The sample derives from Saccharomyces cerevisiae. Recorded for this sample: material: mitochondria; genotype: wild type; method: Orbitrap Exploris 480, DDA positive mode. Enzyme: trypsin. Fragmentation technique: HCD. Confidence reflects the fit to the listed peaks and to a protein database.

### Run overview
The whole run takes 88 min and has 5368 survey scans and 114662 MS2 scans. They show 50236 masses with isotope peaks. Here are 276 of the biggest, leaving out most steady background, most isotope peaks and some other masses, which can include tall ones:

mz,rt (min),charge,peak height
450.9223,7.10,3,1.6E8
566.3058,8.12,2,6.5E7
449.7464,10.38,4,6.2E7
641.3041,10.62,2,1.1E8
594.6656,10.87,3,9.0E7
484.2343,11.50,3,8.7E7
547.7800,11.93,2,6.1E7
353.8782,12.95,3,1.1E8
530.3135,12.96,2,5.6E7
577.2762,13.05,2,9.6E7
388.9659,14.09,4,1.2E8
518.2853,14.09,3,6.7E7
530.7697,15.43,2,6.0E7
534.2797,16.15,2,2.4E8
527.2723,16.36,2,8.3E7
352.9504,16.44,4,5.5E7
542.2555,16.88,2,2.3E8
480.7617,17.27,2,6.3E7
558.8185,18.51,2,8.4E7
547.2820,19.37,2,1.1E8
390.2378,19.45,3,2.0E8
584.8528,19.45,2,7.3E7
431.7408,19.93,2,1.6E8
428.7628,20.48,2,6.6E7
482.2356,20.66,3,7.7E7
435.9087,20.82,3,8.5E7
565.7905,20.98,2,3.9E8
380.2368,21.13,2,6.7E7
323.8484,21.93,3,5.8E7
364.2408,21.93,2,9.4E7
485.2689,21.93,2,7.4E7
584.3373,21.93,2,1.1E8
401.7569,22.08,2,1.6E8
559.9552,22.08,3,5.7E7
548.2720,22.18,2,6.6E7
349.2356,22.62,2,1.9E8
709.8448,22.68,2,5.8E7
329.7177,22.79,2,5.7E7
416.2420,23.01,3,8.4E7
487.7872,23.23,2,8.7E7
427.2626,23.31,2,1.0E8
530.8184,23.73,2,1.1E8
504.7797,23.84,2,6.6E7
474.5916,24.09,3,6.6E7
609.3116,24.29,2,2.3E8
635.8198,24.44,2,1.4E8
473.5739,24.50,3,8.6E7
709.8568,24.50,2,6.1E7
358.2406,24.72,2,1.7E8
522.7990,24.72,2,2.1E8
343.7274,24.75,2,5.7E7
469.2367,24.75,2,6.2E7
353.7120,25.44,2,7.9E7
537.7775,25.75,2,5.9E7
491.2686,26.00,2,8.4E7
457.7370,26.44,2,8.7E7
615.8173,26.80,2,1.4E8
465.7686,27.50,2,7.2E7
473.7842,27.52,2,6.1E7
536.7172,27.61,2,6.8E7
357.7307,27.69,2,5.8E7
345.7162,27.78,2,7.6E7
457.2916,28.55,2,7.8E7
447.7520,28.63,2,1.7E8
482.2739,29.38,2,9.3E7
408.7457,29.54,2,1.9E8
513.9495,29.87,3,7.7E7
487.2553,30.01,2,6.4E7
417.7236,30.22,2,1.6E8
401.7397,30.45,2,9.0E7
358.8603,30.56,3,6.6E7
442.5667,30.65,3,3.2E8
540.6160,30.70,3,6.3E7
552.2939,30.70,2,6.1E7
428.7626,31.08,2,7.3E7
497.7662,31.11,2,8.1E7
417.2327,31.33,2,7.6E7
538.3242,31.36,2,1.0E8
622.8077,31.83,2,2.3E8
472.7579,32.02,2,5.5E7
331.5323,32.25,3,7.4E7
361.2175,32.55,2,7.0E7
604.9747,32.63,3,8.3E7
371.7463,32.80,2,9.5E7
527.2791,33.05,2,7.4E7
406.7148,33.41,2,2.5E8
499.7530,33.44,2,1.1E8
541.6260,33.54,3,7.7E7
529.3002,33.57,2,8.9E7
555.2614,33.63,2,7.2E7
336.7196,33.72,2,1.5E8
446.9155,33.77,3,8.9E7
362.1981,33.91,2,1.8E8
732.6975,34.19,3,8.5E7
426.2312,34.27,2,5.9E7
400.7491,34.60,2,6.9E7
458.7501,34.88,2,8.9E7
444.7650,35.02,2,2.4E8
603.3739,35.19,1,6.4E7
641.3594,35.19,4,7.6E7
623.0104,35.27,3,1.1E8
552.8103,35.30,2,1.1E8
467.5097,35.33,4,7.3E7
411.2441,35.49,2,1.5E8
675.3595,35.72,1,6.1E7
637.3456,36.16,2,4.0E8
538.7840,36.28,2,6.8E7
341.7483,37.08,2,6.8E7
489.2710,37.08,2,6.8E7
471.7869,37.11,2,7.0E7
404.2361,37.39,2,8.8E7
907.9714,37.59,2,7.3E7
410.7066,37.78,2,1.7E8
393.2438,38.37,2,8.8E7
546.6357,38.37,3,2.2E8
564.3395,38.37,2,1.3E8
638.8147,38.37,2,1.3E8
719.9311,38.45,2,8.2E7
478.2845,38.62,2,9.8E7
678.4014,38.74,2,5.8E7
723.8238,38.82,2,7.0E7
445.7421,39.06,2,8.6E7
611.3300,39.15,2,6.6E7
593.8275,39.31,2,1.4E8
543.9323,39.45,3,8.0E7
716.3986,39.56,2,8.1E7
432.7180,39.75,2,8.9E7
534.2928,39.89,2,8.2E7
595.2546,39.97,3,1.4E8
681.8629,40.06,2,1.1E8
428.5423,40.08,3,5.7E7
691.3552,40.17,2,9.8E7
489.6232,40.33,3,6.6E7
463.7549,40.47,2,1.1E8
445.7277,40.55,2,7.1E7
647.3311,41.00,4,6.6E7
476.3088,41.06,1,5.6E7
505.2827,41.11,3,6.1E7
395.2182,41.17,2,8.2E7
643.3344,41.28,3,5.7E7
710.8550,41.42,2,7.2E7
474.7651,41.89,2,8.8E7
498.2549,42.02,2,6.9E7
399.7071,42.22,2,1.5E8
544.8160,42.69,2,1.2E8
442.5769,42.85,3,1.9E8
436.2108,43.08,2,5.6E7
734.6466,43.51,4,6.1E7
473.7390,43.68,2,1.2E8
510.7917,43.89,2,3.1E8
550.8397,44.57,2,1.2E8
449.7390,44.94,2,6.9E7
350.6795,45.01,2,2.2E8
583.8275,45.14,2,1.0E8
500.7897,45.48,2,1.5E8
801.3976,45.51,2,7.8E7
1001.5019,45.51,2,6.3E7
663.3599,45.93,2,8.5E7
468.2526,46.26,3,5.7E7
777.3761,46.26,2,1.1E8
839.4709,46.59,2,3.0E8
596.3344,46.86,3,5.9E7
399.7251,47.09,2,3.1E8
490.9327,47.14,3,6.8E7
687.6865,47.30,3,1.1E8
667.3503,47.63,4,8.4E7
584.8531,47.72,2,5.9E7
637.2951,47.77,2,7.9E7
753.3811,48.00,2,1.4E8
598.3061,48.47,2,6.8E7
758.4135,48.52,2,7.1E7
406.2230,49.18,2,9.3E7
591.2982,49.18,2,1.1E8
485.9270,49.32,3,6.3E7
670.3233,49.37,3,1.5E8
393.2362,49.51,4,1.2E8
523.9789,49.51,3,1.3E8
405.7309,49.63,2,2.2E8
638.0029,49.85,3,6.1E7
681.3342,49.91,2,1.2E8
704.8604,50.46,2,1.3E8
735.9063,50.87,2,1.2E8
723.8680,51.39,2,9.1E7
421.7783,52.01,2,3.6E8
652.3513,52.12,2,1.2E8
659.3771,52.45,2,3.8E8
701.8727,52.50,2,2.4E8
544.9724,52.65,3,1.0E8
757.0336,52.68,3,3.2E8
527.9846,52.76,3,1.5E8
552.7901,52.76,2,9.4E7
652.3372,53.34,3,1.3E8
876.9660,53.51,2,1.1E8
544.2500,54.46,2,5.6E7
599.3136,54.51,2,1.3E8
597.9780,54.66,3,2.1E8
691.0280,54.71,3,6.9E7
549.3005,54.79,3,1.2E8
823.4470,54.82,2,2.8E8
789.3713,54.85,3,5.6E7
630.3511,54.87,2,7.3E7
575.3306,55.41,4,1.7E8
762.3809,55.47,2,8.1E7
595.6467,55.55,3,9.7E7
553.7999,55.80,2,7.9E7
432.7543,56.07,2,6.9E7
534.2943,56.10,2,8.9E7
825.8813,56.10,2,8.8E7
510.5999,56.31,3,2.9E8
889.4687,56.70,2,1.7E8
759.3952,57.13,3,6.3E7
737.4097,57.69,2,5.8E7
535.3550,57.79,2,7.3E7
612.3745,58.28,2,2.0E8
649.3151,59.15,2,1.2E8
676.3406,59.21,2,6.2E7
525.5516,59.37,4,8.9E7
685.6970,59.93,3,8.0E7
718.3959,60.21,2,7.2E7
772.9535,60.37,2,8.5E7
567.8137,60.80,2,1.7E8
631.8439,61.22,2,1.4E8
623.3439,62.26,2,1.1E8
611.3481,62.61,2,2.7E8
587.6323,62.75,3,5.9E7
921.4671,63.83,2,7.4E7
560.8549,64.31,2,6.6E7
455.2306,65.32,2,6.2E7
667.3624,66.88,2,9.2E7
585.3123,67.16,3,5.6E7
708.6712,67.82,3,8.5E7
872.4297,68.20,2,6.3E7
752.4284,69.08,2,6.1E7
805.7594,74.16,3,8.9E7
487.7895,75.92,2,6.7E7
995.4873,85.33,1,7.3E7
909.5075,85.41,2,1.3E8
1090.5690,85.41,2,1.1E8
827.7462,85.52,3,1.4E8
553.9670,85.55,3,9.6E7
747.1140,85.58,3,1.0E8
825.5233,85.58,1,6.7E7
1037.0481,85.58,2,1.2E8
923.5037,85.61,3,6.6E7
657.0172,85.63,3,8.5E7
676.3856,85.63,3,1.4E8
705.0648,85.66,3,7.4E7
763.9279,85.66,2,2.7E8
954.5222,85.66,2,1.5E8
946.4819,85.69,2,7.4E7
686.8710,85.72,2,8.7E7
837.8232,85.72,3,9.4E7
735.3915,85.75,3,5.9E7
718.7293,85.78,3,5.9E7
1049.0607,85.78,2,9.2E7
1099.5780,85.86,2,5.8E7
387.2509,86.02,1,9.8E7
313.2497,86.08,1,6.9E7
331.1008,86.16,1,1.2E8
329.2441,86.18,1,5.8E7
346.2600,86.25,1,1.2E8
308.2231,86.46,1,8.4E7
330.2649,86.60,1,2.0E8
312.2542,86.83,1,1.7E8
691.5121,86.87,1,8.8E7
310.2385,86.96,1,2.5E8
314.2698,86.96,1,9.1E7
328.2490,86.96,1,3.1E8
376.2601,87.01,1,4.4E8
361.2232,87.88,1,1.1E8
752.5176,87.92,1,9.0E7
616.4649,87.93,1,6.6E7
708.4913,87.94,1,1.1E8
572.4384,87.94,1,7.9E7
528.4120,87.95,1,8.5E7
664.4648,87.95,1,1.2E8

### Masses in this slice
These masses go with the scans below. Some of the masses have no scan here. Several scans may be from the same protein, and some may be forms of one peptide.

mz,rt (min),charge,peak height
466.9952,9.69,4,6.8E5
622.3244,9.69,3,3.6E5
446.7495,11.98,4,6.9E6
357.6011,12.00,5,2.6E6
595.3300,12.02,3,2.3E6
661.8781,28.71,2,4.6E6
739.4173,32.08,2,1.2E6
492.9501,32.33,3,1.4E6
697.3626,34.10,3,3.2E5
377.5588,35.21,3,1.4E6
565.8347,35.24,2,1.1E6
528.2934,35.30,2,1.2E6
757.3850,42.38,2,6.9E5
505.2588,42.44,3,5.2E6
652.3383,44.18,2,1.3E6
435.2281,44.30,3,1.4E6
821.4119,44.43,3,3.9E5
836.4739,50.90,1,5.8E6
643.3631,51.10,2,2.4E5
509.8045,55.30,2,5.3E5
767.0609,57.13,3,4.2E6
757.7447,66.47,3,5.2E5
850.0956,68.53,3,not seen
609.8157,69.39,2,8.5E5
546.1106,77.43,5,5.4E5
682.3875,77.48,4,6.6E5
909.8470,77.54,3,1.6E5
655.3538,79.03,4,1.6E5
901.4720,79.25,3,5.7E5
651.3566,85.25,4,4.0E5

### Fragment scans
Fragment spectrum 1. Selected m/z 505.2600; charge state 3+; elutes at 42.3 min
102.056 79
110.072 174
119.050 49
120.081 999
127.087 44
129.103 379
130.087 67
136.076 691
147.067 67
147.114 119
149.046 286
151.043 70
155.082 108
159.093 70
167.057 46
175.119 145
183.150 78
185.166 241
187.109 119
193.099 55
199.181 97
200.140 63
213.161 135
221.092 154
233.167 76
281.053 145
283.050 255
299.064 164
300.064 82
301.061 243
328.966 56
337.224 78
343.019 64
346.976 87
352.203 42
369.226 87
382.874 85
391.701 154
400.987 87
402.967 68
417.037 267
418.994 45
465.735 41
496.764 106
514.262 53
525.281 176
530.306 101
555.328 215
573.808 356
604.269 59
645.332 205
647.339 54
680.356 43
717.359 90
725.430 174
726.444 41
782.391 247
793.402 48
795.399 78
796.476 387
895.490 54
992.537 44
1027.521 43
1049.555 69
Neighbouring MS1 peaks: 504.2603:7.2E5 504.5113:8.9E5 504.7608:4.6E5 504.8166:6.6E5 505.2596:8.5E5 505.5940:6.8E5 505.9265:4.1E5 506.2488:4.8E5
Interpreted peaks:
- 175.12: y1 +R
- 530.31: y4 +LQN
- 645.33: y5 +D
- 782.39: y6 +H
- 391.70: y6^2
- 895.49: y7 +I
- 992.54: y8 +P
- 496.76: y8^2
- 1049.56: y9 +G
- 525.28: y9^2
- 573.81: y10^2 +P
- 382.87: y10^3
- 647.34: y11^2 +F
- 221.09: b2 +YG
- 193.10: a2
- 127.09: PG-CO internal
- 155.08: PG internal
- 110.07: immonium H
- 120.08: immonium F
- 136.08: immonium Y
Sequence: YGFPGPIHDLQNR (high)
Protein: Mitochondrial nuclease (NUC1, P08466)

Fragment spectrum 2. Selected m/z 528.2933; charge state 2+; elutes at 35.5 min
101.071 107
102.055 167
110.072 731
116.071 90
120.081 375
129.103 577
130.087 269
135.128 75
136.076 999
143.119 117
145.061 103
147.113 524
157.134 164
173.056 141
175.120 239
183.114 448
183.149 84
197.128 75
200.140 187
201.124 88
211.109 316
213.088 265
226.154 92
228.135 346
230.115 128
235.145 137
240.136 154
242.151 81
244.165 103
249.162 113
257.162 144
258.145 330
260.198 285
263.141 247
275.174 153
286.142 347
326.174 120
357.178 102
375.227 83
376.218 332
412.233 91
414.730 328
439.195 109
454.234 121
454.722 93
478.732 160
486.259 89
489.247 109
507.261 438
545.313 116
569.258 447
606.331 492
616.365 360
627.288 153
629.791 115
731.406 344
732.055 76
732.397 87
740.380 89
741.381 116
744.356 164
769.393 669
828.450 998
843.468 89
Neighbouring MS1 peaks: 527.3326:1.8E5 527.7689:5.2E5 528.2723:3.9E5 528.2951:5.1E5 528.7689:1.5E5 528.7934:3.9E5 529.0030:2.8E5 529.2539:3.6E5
Interpreted peaks:
- 147.11: y1 +K
- 260.20: y2 +L
- 375.23: y3 +D
- 616.37: y5 +LQ
- 731.41: y6 +D
- 828.45: y7 +P
- 414.73: y7^2
- 228.14: b2 +LN
- 129.10: y1-H2O
- 130.09: y1-NH3
- 486.26: y4-NH3
- 211.11: b2-NH3
- 200.14: a2
- 326.17: PDL internal
- 357.18: DLQ internal
- 454.23: PDLQ internal
- 569.26: PDLQD internal
- 101.07: immonium Q
Sequence: LNPDLQDLK (high)
Protein: Genetic interactor of prohibitins 3, mitochondrial (GEP3, Q08622)
Another precursor seems to contribute: DGLYVMTQK (2+), giving b2 173.06, y2 275.17, b3 286.14, y3 376.22, y4 507.26, y5 606.33, y6 769.39

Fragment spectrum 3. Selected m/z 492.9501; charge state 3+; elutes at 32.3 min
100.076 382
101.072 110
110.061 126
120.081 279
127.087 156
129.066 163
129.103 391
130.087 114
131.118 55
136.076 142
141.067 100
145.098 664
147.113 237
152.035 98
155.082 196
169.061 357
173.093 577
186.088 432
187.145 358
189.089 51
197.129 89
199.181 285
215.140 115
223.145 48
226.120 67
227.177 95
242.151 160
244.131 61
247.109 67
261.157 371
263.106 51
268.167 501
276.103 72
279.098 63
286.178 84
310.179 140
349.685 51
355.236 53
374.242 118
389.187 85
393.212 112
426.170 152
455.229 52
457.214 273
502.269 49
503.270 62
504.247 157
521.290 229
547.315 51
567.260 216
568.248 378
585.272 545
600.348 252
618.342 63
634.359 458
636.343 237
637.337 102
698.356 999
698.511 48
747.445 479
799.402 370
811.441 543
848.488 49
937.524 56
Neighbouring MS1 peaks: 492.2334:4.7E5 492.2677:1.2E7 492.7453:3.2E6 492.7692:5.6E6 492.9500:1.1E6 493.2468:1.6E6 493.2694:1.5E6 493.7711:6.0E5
Interpreted peaks:
- 600.35: y5
- 937.52: y8 +SHI
- 547.32: y10^2 +GV
- 618.34: y12^2 +AA
- 242.15: b2 +IQ
- 101.07: immonium Q
Sequence: IQAAGVSHIPNLTR (fairly high)
Protein: Genetic interactor of prohibitins 3, mitochondrial (GEP3, Q08622)

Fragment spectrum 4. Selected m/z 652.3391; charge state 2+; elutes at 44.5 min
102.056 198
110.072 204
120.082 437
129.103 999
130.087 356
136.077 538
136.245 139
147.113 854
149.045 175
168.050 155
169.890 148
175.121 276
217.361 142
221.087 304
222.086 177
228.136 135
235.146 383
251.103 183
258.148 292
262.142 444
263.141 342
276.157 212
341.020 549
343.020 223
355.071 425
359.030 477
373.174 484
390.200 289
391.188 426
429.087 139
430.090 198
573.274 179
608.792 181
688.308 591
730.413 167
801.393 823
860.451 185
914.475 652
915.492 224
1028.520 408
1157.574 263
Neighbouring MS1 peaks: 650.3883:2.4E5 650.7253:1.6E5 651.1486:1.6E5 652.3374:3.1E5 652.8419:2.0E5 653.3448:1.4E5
Interpreted peaks:
- 147.11: y1 +K
- 276.16: y2 +E
- 390.20: y3 +N
- 688.31: b5
- 801.39: b6 +L
- 914.48: b7 +I
- 1028.52: b8 +N
- 1157.57: b9 +E
- 129.10: y1-H2O
- 130.09: y1-NH3
- 258.15: y2-H2O
- 373.17: y3-NH3
- 102.06: immonium E
Sequence: TRWEDLINEK (high)
Protein: Asparagine--tRNA ligase, mitochondrial (SLM5, P25345)

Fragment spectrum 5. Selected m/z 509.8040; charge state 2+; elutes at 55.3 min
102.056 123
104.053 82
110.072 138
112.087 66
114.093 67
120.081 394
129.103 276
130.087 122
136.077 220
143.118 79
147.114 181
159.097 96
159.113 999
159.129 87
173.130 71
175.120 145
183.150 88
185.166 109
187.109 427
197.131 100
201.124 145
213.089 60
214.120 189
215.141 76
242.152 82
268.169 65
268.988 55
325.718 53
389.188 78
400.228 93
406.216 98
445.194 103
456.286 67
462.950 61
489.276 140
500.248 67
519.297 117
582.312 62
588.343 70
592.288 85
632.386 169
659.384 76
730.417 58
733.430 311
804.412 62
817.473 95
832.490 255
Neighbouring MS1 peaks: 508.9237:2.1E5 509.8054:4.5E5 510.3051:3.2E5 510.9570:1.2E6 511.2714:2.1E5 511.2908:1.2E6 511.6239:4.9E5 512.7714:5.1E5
Interpreted peaks:
- 147.11: y1 +K
- 406.22: y3 +QM
- 519.30: y4 +L
- 632.39: y5 +L
- 733.43: y6 +T
- 832.49: y7 +V
- 187.11: b2 +SV
- 129.10: y1-H2O
- 130.09: y1-NH3
- 389.19: y3-NH3
- 268.17: b3-H2O
- 159.11: a2
- 173.13: VT-CO internal
- 197.13: TL-H2O internal
- 201.12: VT internal
- 215.14: TL internal
- 242.15: LQ internal
- 456.29: TLLQ internal
- 104.05: immonium M
Sequence: SVVTLLQMK (high)
Protein: Protein PET20, mitochondrial (PET20, Q99373)

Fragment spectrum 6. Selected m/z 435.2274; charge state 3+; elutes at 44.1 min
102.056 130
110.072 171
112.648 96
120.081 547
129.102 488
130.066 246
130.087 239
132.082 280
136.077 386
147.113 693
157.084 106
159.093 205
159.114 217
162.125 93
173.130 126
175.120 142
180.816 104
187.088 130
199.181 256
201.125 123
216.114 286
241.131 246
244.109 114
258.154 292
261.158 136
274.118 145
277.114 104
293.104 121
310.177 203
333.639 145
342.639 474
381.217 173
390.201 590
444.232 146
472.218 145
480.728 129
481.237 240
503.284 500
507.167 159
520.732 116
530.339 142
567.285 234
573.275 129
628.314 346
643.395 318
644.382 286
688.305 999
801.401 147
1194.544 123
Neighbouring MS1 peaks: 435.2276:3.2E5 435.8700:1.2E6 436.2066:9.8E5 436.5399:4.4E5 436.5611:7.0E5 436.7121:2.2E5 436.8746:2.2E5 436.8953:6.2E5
Same neutral mass as scan 4, at another charge and at about the same time. The peaks in common include scan 4's b5, b6, y1 and y3.
Interpreted peaks:
- 147.11: y1 +K
- 390.20: y3 +NE
- 503.28: y4 +I
- 258.15: b2 +TR
- 444.23: b3 +W
- 573.28: b4 +E
- 688.31: b5 +D
- 801.40: b6 +L
- 129.10: y1-H2O
- 130.09: y1-NH3
- 130.07: y2-NH3^2
- 187.09: y3-NH3^2
- 241.13: b2-NH3
- 102.06: immonium E
- 159.09: immonium W
Sequence: TRWEDLINEK (high)
Protein: Asparagine--tRNA ligase, mitochondrial (SLM5, P25345)

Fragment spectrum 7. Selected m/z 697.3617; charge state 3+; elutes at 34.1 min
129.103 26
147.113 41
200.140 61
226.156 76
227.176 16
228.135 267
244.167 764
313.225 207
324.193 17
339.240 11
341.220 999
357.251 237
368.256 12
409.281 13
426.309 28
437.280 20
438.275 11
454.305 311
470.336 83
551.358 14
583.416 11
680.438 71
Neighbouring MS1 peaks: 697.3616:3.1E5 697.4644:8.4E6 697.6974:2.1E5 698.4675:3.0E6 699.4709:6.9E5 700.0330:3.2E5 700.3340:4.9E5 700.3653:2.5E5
Interpreted peaks: no ion series assigned
Sequence: no reliable match

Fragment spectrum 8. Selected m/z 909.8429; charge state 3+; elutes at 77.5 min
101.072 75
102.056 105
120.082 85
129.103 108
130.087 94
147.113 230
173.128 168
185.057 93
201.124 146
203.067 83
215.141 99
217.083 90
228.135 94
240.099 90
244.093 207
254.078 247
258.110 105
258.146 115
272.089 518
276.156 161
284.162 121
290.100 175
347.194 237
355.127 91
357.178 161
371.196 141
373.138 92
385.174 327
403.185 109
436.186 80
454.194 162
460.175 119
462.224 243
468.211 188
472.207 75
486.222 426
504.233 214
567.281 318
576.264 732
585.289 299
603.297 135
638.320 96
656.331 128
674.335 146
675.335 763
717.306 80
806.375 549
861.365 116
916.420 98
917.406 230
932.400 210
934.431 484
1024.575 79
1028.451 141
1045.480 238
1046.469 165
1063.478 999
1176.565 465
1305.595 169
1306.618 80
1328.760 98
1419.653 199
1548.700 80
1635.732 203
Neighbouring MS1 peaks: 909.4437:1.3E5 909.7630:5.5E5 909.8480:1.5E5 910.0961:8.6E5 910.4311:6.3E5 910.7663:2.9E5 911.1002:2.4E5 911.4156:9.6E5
Interpreted peaks:
- 1328.76: y11
- 201.12: b2 +SL
- 1024.58: b9
- 674.34: y5-NH3
- 173.13: a2
- 102.06: immonium E
- 120.08: immonium F
- 675.34: y5-NH3+i
Sequence: SLRPETNILFLNPSLNLLEHLHR via the M+1 peak (very low) or VSKIDSHVVLSFSGLNADSRILIEK (very low) or SLRPETNILFLN[Deamidated]PSLNLLEHLHR (very low)
Protein: Cytochrome B translational activator CBS2 (CBS2, P14905), if the peptide is right

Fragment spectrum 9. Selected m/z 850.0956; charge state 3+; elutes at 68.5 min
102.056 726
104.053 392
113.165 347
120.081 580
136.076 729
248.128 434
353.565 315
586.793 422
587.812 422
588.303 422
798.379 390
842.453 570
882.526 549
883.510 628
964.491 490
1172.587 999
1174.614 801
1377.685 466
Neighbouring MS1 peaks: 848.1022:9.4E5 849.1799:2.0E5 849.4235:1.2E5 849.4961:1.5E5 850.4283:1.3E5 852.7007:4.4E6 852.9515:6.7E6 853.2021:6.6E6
Interpreted peaks:
- 1172.59: y11
- 586.79: y11^2
- 1174.61: b10
- 587.81: b10^2
- 102.06: immonium E
- 104.05: immonium M
- 136.08: immonium Y
Sequence: DRPIISSLYEMAPDEADTLNAVK (low)
Protein: Genetic interactor of prohibitins 3, mitochondrial (GEP3, Q08622), if the peptide is right

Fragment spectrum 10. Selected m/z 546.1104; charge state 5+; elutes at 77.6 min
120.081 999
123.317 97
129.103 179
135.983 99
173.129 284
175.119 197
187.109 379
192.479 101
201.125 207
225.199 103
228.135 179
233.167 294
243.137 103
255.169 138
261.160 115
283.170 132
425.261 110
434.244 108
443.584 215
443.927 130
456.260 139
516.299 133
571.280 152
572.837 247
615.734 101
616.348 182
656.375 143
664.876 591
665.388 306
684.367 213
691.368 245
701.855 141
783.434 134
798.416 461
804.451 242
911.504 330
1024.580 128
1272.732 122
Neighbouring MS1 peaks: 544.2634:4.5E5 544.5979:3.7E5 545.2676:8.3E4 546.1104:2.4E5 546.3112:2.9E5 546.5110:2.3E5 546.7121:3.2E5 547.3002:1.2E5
Interpreted peaks:
- 175.12: y1 +R
- 425.26: y3 +LH
- 691.37: y5 +EH
- 804.45: y6 +L
- 516.30: y8^2 +NL
- 572.84: y9^2 +L
- 616.35: y10^2 +S
- 664.88: y11^2 +P
- 443.58: y11^3
- 201.13: b2 +SL
- 684.37: b6
- 798.42: b7 +N
- 911.50: b8 +I
- 456.26: b8^2
- 1024.58: b9 +L
- 783.43: b14-NH3^2
- 173.13: a2
- 656.38: a6
- 228.14: NI internal
- 233.17: LF-CO internal
- 243.14: LE internal
- 261.16: LF internal
- 120.08: immonium F
Sequence: SLRPETNILFLNPSLNLLEHLHR (high)
Protein: Cytochrome B translational activator CBS2 (CBS2, P14905)

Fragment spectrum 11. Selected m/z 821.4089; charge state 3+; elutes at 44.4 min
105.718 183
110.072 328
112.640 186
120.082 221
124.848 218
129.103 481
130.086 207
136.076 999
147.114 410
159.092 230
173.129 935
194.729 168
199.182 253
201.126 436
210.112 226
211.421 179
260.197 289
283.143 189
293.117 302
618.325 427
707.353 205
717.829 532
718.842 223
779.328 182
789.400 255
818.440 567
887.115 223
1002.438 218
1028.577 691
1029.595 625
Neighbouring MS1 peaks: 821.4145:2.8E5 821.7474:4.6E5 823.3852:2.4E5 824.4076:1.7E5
Interpreted peaks:
- 147.11: y1 +K
- 260.20: y2 +I
- 618.33: y5 +N[Deamidated]GW
- 818.44: y7 +SI
- 1028.58: y9 +PI
- 201.13: b2 +SL
- 717.83: b12^2
- 129.10: y1-H2O
- 130.09: y1-NH3
- 173.13: a2
- 110.07: immonium H
- 136.08: immonium Y
- 159.09: immonium W
Sequence: SLYEQVHHTSHDPISIN[Deamidated]GWIK (medium)
Protein: Asparagine--tRNA ligase, mitochondrial (SLM5, P25345), if the peptide is right

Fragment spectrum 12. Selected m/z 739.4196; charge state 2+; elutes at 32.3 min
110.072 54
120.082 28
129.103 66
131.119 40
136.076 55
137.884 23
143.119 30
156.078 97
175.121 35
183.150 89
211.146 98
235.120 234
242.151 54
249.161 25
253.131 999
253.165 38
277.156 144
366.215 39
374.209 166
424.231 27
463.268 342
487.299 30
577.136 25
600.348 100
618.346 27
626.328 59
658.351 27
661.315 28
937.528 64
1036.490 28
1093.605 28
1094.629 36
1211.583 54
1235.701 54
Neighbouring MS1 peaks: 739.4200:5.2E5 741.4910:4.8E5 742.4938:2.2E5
Interpreted peaks:
- 175.12: y1 +R
- 600.35: y5
- 937.53: y8 +SHI
- 1093.61: y10 +GV
- 1235.70: y12 +AA
- 618.35: y12^2
- 242.15: b2 +IQ
- 366.22: b4-H2O
- 110.07: immonium H
Sequence: IQAAGVSHIPNLTR via the M+1 peak (medium)
Protein: Genetic interactor of prohibitins 3, mitochondrial (GEP3, Q08622), if the peptide is right

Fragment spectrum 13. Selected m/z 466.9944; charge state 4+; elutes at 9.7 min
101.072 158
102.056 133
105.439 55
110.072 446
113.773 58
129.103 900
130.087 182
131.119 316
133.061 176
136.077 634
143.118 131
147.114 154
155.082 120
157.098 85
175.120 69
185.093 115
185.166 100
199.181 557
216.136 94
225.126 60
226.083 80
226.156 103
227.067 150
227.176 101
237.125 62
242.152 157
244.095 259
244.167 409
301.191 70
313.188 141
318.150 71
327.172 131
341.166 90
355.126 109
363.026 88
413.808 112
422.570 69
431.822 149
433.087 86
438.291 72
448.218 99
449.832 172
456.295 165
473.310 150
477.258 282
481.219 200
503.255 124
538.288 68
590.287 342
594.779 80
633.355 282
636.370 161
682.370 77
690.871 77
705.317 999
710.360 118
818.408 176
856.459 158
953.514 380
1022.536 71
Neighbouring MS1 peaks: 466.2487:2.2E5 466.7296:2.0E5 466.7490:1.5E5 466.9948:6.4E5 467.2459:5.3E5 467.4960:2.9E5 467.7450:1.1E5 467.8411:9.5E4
Interpreted peaks:
- 147.11: y1 +K
- 244.17: y2 +P
- 473.31: y4 +TK
- 636.37: y5 +Y
- 856.46: y7 +GY
- 953.51: y8 +P
- 477.26: y8^2
- 633.36: y11^2 +PSK
- 422.57: y11^3
- 690.87: y12^2 +D
- 242.15: b2 +LQ
- 129.10: y1-H2O
- 130.09: y1-NH3
- 226.16: y2-H2O
- 225.13: b2-NH3
- 448.22: b8-NH3^2
- 313.19: PSK internal
- 101.07: immonium Q
- 136.08: immonium Y
Sequence: LQDQDPSKPGYYTKPK (high)
Protein: Genetic interactor of prohibitins 3, mitochondrial (GEP3, Q08622)

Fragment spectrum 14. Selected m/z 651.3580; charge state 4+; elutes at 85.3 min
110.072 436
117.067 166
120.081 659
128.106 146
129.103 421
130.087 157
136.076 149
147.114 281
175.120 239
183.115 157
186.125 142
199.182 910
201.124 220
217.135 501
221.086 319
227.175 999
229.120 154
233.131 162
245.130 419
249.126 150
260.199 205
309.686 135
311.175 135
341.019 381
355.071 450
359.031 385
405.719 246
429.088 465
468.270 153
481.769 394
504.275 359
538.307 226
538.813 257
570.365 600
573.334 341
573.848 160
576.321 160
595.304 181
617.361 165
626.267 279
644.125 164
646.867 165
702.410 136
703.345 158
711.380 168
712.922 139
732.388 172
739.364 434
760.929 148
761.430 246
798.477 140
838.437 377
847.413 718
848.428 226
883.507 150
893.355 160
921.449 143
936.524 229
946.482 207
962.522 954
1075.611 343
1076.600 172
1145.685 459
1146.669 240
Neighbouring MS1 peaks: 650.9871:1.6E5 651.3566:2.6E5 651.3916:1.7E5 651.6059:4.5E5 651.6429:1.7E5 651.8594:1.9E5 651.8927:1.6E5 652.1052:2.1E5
Interpreted peaks:
- 147.11: y1 +K
- 260.20: y2 +L
- 570.37: y5 +PNV
- 798.48: y7 +LD
- 468.27: y8^2 +H
- 1145.69: y10 +PL
- 573.33: y10^2
- 646.87: y11^2 +F
- 711.38: y12^2 +E
- 760.93: y13^2 +V
- 626.27: b6
- 739.36: b7 +I
- 838.44: b8 +V
- 129.10: y1-H2O
- 130.09: y1-NH3
- 117.07: a2
- 311.18: PNV internal
- 576.32: PLHLD internal
- 110.07: immonium H
- 120.08: immonium F
- 761.43: y13^2+i
Sequence: GSNVMHIVPFVEFPLHLDPNVLK (high)
Protein: Genetic interactor of prohibitins 3, mitochondrial (GEP3, Q08622)

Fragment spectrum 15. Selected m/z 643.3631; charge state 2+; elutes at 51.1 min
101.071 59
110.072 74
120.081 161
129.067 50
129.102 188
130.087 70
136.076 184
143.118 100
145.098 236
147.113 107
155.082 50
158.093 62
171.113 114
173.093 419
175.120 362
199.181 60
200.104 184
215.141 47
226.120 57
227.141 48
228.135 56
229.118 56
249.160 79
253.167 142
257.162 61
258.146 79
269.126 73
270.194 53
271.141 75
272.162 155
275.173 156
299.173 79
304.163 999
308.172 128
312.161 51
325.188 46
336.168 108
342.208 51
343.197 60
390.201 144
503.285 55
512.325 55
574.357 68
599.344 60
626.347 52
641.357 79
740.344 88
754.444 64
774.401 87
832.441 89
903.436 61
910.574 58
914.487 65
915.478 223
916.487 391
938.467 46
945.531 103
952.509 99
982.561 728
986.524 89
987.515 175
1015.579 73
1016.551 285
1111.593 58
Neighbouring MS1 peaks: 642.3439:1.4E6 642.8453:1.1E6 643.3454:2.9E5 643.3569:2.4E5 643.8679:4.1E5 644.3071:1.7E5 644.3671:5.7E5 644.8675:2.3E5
Interpreted peaks:
- 175.12: y1 +R
- 304.16: y2 +E
- 774.40: y6
- 903.44: y7 +E
- 270.19: b2 +LR
- 512.33: b4 +LE
- 641.36: b5 +E
- 754.44: b6 +L
- 982.56: b8 +ID
- 1111.59: b9 +E
- 158.09: y1-NH3
- 253.17: b2-NH3
Sequence: LRLEELIDER (high)
Protein: Genetic interactor of prohibitins 3, mitochondrial (GEP3, Q08622)

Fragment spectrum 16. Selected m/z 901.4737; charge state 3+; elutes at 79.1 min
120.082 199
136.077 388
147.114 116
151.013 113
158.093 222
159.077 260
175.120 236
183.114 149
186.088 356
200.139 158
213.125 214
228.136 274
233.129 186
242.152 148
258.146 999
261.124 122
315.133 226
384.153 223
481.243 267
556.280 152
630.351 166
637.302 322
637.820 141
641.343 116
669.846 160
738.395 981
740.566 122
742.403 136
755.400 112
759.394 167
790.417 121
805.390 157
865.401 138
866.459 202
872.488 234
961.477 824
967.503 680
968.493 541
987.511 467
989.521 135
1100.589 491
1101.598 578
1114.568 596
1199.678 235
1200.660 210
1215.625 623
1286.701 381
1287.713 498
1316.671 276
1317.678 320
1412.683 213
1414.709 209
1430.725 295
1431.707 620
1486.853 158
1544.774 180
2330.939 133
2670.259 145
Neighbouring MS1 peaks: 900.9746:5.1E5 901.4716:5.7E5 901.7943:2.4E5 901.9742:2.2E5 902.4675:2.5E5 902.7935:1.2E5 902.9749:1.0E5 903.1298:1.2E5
Interpreted peaks: no ion series assigned
Sequence: none found

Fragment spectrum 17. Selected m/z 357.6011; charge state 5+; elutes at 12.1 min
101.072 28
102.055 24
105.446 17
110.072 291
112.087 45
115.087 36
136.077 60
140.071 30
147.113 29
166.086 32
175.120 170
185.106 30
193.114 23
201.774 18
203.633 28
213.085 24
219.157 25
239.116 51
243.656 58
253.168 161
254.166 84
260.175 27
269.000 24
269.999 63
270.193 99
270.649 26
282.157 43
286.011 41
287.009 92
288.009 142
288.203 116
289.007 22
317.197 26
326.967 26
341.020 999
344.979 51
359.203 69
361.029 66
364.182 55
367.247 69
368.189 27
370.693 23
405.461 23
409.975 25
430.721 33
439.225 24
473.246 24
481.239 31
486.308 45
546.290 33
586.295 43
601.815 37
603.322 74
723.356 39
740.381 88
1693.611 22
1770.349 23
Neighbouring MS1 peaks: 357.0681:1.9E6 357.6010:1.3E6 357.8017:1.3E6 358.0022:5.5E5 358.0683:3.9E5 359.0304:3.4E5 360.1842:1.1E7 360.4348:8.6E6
Interpreted peaks:
- 175.12: y1 +R
- 288.20: y2 +L
- 603.32: y5 +SNN
- 740.38: y6 +H
- 370.69: y6^2
- 439.23: y7^2 +H
- 546.29: y9^2 +LT
- 473.25: y12^3 +PTQ
- 270.19: b2 +IR
- 367.25: b3 +P
- 193.11: y3-NH3^2
- 586.30: y5-NH3
- 723.36: y6-NH3
- 481.24: y8-NH3^2
- 253.17: b2-NH3
- 101.07: immonium Q
- 110.07: immonium H
- 112.09: immonium R-NH3
Sequence: IRPPTQLTHHSNNLR (high)
Protein: Large ribosomal subunit protein uL29m (MRPL4, P36517)

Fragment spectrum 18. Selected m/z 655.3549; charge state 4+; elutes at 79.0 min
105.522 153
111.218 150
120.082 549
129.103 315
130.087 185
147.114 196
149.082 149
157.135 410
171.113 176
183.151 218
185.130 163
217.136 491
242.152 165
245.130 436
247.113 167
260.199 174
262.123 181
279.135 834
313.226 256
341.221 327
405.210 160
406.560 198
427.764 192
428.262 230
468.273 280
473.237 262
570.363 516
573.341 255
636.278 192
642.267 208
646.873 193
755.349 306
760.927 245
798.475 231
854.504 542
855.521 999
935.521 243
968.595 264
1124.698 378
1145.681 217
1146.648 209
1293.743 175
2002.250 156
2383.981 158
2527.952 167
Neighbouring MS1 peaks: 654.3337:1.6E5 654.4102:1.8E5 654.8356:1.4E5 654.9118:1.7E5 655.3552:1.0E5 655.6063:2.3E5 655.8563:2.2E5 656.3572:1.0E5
Against scan 14, the neutral mass is about 15.99 Da heavier. Shared peaks include that scan's y2, y5, y7, y8^2, y10, y10^2, y11^2 and y13^2. Moved by the same mass: that scan's b6 to 642.27, b7 to 755.35.
Interpreted peaks:
- 147.11: y1 +K
- 260.20: y2 +L
- 570.36: y5 +PNV
- 798.48: y7 +LD
- 935.52: y8 +H
- 468.27: y8^2
- 1145.68: y10 +PL
- 573.34: y10^2
- 646.87: y11^2 +F
- 760.93: y13^2 +VE
- 642.27: b6
- 755.35: b7 +I
- 129.10: y1-H2O
- 130.09: y1-NH3
- 120.08: immonium F
Sequence: GSNVM[Oxidation]HIVPFVEFPLHLDPNVLK (fairly high)
Protein: Genetic interactor of prohibitins 3, mitochondrial (GEP3, Q08622)

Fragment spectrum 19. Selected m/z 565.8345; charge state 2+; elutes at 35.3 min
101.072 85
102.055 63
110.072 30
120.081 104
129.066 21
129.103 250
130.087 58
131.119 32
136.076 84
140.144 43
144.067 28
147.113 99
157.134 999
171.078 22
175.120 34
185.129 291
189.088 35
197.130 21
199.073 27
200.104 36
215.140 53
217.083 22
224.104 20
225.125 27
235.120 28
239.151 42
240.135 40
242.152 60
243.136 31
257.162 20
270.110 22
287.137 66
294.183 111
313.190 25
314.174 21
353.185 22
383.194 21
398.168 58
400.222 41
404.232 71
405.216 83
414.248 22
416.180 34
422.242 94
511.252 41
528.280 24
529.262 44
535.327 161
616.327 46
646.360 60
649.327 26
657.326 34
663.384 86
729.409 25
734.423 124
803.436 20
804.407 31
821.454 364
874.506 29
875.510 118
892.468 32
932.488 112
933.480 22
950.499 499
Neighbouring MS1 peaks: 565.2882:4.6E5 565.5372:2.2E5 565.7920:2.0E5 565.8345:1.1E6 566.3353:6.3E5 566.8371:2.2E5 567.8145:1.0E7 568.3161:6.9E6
Interpreted peaks:
- 147.11: y1 +K
- 874.51: y7
- 257.16: b2 +KQ
- 129.10: y1-H2O
- 130.09: y1-NH3
- 239.15: b2-H2O
- 240.14: b2-NH3
- 101.07: immonium Q
- 102.06: immonium E
- 120.08: immonium F
Sequence: KQPFELQIK (fairly high)
Protein: Asparagine--tRNA ligase, mitochondrial (SLM5, P25345)

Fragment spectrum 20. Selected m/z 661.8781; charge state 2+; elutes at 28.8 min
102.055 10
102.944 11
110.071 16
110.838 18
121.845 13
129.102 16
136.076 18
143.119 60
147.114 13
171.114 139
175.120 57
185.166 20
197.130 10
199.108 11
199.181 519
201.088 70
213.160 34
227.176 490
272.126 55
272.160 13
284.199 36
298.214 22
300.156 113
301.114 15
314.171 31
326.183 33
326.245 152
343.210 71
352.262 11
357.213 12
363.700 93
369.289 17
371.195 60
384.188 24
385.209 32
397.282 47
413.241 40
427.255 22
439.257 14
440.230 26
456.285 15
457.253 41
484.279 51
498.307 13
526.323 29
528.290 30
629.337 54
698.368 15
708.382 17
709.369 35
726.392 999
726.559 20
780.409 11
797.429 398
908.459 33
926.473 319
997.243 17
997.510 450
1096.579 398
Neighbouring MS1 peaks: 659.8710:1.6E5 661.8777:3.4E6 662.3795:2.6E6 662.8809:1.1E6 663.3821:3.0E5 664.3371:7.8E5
Interpreted peaks:
- 175.12: y1 +R
- 343.21: y3 +PA
- 457.25: y4 +N
- 528.29: y5 +A
- 629.34: y6 +T
- 726.39: y7 +P
- 363.70: y7^2
- 797.43: y8 +A
- 926.47: y9 +E
- 997.51: y10 +A
- 1096.58: y11 +V
- 227.18: b2 +LI
- 326.25: b3 +V
- 397.28: b4 +A
- 526.32: b5 +E
- 326.18: y3-NH3
- 440.23: y4-NH3
- 708.38: y7-H2O
- 709.37: y7-NH3
- 780.41: y8-NH3
- 908.46: y9-H2O
- 199.18: a2
- 369.29: a4
- 143.12: VA-CO internal
- 171.11: VA internal
- 185.17: IV-CO internal
- 199.11: PT internal
- 201.09: AE internal
- 213.16: IV internal
- 272.13: AEA internal
- 284.20: IVA internal
- 300.16: VAE internal
- 371.20: VAEA internal
- 384.19: PTAN internal
- 413.24: IVAE internal
- 102.06: immonium E
Sequence: LIVAEAPTANPAR (high)
Protein: Mitochondrial nuclease (NUC1, P08466)

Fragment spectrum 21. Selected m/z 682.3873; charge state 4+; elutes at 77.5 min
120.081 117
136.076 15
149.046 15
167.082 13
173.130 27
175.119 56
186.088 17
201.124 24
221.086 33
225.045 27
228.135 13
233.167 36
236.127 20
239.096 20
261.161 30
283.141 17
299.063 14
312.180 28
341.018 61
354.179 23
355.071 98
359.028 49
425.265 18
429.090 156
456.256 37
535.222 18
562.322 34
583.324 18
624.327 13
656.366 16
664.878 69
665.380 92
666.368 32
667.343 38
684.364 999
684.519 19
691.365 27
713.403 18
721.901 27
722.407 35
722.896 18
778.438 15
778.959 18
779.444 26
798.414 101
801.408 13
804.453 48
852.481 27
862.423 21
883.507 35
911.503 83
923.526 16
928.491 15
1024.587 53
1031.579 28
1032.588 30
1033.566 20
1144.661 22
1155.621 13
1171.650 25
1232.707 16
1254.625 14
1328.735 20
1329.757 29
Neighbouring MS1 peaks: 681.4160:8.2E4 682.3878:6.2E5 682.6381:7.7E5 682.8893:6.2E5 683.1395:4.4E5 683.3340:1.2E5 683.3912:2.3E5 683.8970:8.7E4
The same neutral mass as scan 10, in a different charge state and at about the same time. The peaks in common include scan 10's b8, b8^2, b9, y1, y3, y5, y6 and y11^2.
Interpreted peaks:
- 175.12: y1 +R
- 312.18: y2 +H
- 425.27: y3 +L
- 562.32: y4 +H
- 691.37: y5 +E
- 804.45: y6 +L
- 1031.58: y8 +NL
- 1144.66: y9 +L
- 1328.74: y11 +PS
- 664.88: y11^2
- 721.90: y12^2 +N
- 778.44: y13^2 +L
- 201.12: b2 +SL
- 583.32: b5 +RPE
- 684.36: b6 +T
- 798.41: b7 +N
- 911.50: b8 +I
- 456.26: b8^2
- 1024.59: b9 +L
- 1171.65: b10 +F
- 656.37: y11-NH3^2
- 666.37: b6-H2O
- 667.34: b6-NH3
- 173.13: a2
- 883.51: a8
- 228.14: NI internal
- 233.17: LF-CO internal
- 261.16: LF internal
- 120.08: immonium F
- 665.38: y11^2+i
- 722.41: y12^2+i
- 1032.59: y8+i
Sequence: SLRPETNILFLNPSLNLLEHLHR (high)
Protein: Cytochrome B translational activator CBS2 (CBS2, P14905)

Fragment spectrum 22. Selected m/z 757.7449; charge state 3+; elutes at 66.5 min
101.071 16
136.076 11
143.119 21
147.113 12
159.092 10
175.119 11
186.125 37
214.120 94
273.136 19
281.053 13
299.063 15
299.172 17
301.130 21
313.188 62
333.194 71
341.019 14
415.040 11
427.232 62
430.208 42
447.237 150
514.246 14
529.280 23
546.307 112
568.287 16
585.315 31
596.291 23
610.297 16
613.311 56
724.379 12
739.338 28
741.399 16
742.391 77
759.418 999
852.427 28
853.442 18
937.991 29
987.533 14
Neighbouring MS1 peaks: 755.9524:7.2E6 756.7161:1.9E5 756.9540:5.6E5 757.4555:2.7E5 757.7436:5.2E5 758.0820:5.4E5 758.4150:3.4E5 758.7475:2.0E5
Interpreted peaks:
- 175.12: y1 +R
- 610.30: y5
- 739.34: y6 +E
- 852.43: y7 +I
- 299.17: b3 +GIQ
- 596.29: y10-NH3^2
- 143.12: a2
- 101.07: immonium Q
- 136.08: immonium Y
Sequence: GIQVGIREPLENLIESGYQR (fairly high)
Protein: Genetic interactor of prohibitins 3, mitochondrial (GEP3, Q08622)

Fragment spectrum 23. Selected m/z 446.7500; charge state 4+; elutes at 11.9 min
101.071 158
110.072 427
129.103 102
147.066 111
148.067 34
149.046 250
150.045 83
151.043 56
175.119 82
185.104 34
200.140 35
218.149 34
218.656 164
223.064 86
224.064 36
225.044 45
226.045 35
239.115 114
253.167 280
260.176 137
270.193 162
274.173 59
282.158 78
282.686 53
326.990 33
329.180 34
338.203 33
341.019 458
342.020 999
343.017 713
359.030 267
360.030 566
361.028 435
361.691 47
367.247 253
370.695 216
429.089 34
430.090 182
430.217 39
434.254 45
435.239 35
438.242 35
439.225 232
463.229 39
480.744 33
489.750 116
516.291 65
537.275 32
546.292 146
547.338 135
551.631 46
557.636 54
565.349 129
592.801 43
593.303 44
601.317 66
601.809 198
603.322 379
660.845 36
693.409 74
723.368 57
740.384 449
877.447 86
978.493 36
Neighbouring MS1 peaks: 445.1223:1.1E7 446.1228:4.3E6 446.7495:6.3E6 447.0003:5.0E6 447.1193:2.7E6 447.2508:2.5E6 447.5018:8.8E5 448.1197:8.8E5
Same neutral mass as scan 17, at another charge and at about the same time. The peaks in common include scan 17's b2, b3, y1, y5, y6, y6^2, y7^2 and y9^2.
Interpreted peaks:
- 175.12: y1 +R
- 516.29: y4 +NNL
- 603.32: y5 +S
- 740.38: y6 +H
- 370.70: y6^2
- 877.45: y7 +H
- 439.23: y7^2
- 978.49: y8 +T
- 489.75: y8^2
- 546.29: y9^2 +L
- 660.85: y11^2 +TQ
- 557.64: y14^3 +RPP
- 270.19: b2 +IR
- 367.25: b3 +P
- 565.35: b5 +PT
- 693.41: b6 +Q
- 361.69: y6-H2O^2
- 430.22: y7-H2O^2
- 480.74: y8-H2O^2
- 601.32: y10-H2O^2
- 601.81: y10-NH3^2
- 253.17: b2-NH3
- 547.34: b5-H2O
- 274.17: b5-H2O^2
- 338.20: b6-H2O^2
- 239.12: TH internal
- 101.07: immonium Q
- 110.07: immonium H
Sequence: IRPPTQLTHHSNNLR (high)
Protein: Large ribosomal subunit protein uL29m (MRPL4, P36517)

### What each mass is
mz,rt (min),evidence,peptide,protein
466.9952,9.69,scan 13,LQDQDPSKPGYYTKPK,GEP3
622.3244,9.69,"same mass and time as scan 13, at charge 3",LQDQDPSKPGYYTKPK,GEP3
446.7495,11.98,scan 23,IRPPTQLTHHSNNLR,MRPL4
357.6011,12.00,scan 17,IRPPTQLTHHSNNLR,MRPL4
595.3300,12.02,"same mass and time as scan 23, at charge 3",IRPPTQLTHHSNNLR,MRPL4
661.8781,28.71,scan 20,LIVAEAPTANPAR,NUC1
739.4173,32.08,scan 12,IQAAGVSHIPNLTR via the M+1 peak (uncertain),"GEP3, if the peptide is right"
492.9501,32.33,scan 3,IQAAGVSHIPNLTR,GEP3
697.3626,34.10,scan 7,unlabelled,-
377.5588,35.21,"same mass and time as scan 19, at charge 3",KQPFELQIK,SLM5
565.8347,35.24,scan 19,KQPFELQIK,SLM5
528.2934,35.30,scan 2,LNPDLQDLK,GEP3
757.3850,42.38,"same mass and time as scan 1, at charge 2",YGFPGPIHDLQNR,NUC1
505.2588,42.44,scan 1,YGFPGPIHDLQNR,NUC1
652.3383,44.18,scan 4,TRWEDLINEK,SLM5
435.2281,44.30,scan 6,TRWEDLINEK,SLM5
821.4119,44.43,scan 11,SLYEQVHHTSHDPISIN[Deamidated]GWIK (uncertain),"SLM5, if the peptide is right"
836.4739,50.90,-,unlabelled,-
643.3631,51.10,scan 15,LRLEELIDER,GEP3
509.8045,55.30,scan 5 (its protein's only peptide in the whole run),SVVTLLQMK,PET20 (rests on one peptide)
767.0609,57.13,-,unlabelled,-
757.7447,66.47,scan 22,GIQVGIREPLENLIESGYQR,GEP3
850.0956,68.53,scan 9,DRPIISSLYEMAPDEADTLNAVK (uncertain),"GEP3, if the peptide is right"
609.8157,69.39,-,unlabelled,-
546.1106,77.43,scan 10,SLRPETNILFLNPSLNLLEHLHR,CBS2
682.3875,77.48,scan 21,SLRPETNILFLNPSLNLLEHLHR,CBS2
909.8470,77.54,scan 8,SLRPETNILFLNPSLNLLEHLHR via the M+1 peak (only a guess),"CBS2, if the peptide is right"
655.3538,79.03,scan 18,GSNVM[Oxidation]HIVPFVEFPLHLDPNVLK,GEP3
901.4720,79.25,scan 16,unlabelled,-
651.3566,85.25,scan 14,GSNVMHIVPFVEFPLHLDPNVLK,GEP3

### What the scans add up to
- Scans 1 and 20: 2 peptides of Mitochondrial nuclease (NUC1, P08466). These scans cover residues 62-74 and 232-244 of its 329 residues.
- Scans 2, 3, 13, 14, 15, 18 and 22: 6 peptides of Genetic interactor of prohibitins 3, mitochondrial (GEP3, Q08622). These scans cover residues 31-46, 53-61, 126-148, 271-284, 309-318 and 461-480 of its 556 residues. Scans 9 and 12 may belong here too.
- Scans 4, 6 and 19: 2 peptides of Asparagine--tRNA ligase, mitochondrial (SLM5, P25345). These scans cover residues 101-109 and 318-327 of its 492 residues. Scan 11 may belong here too.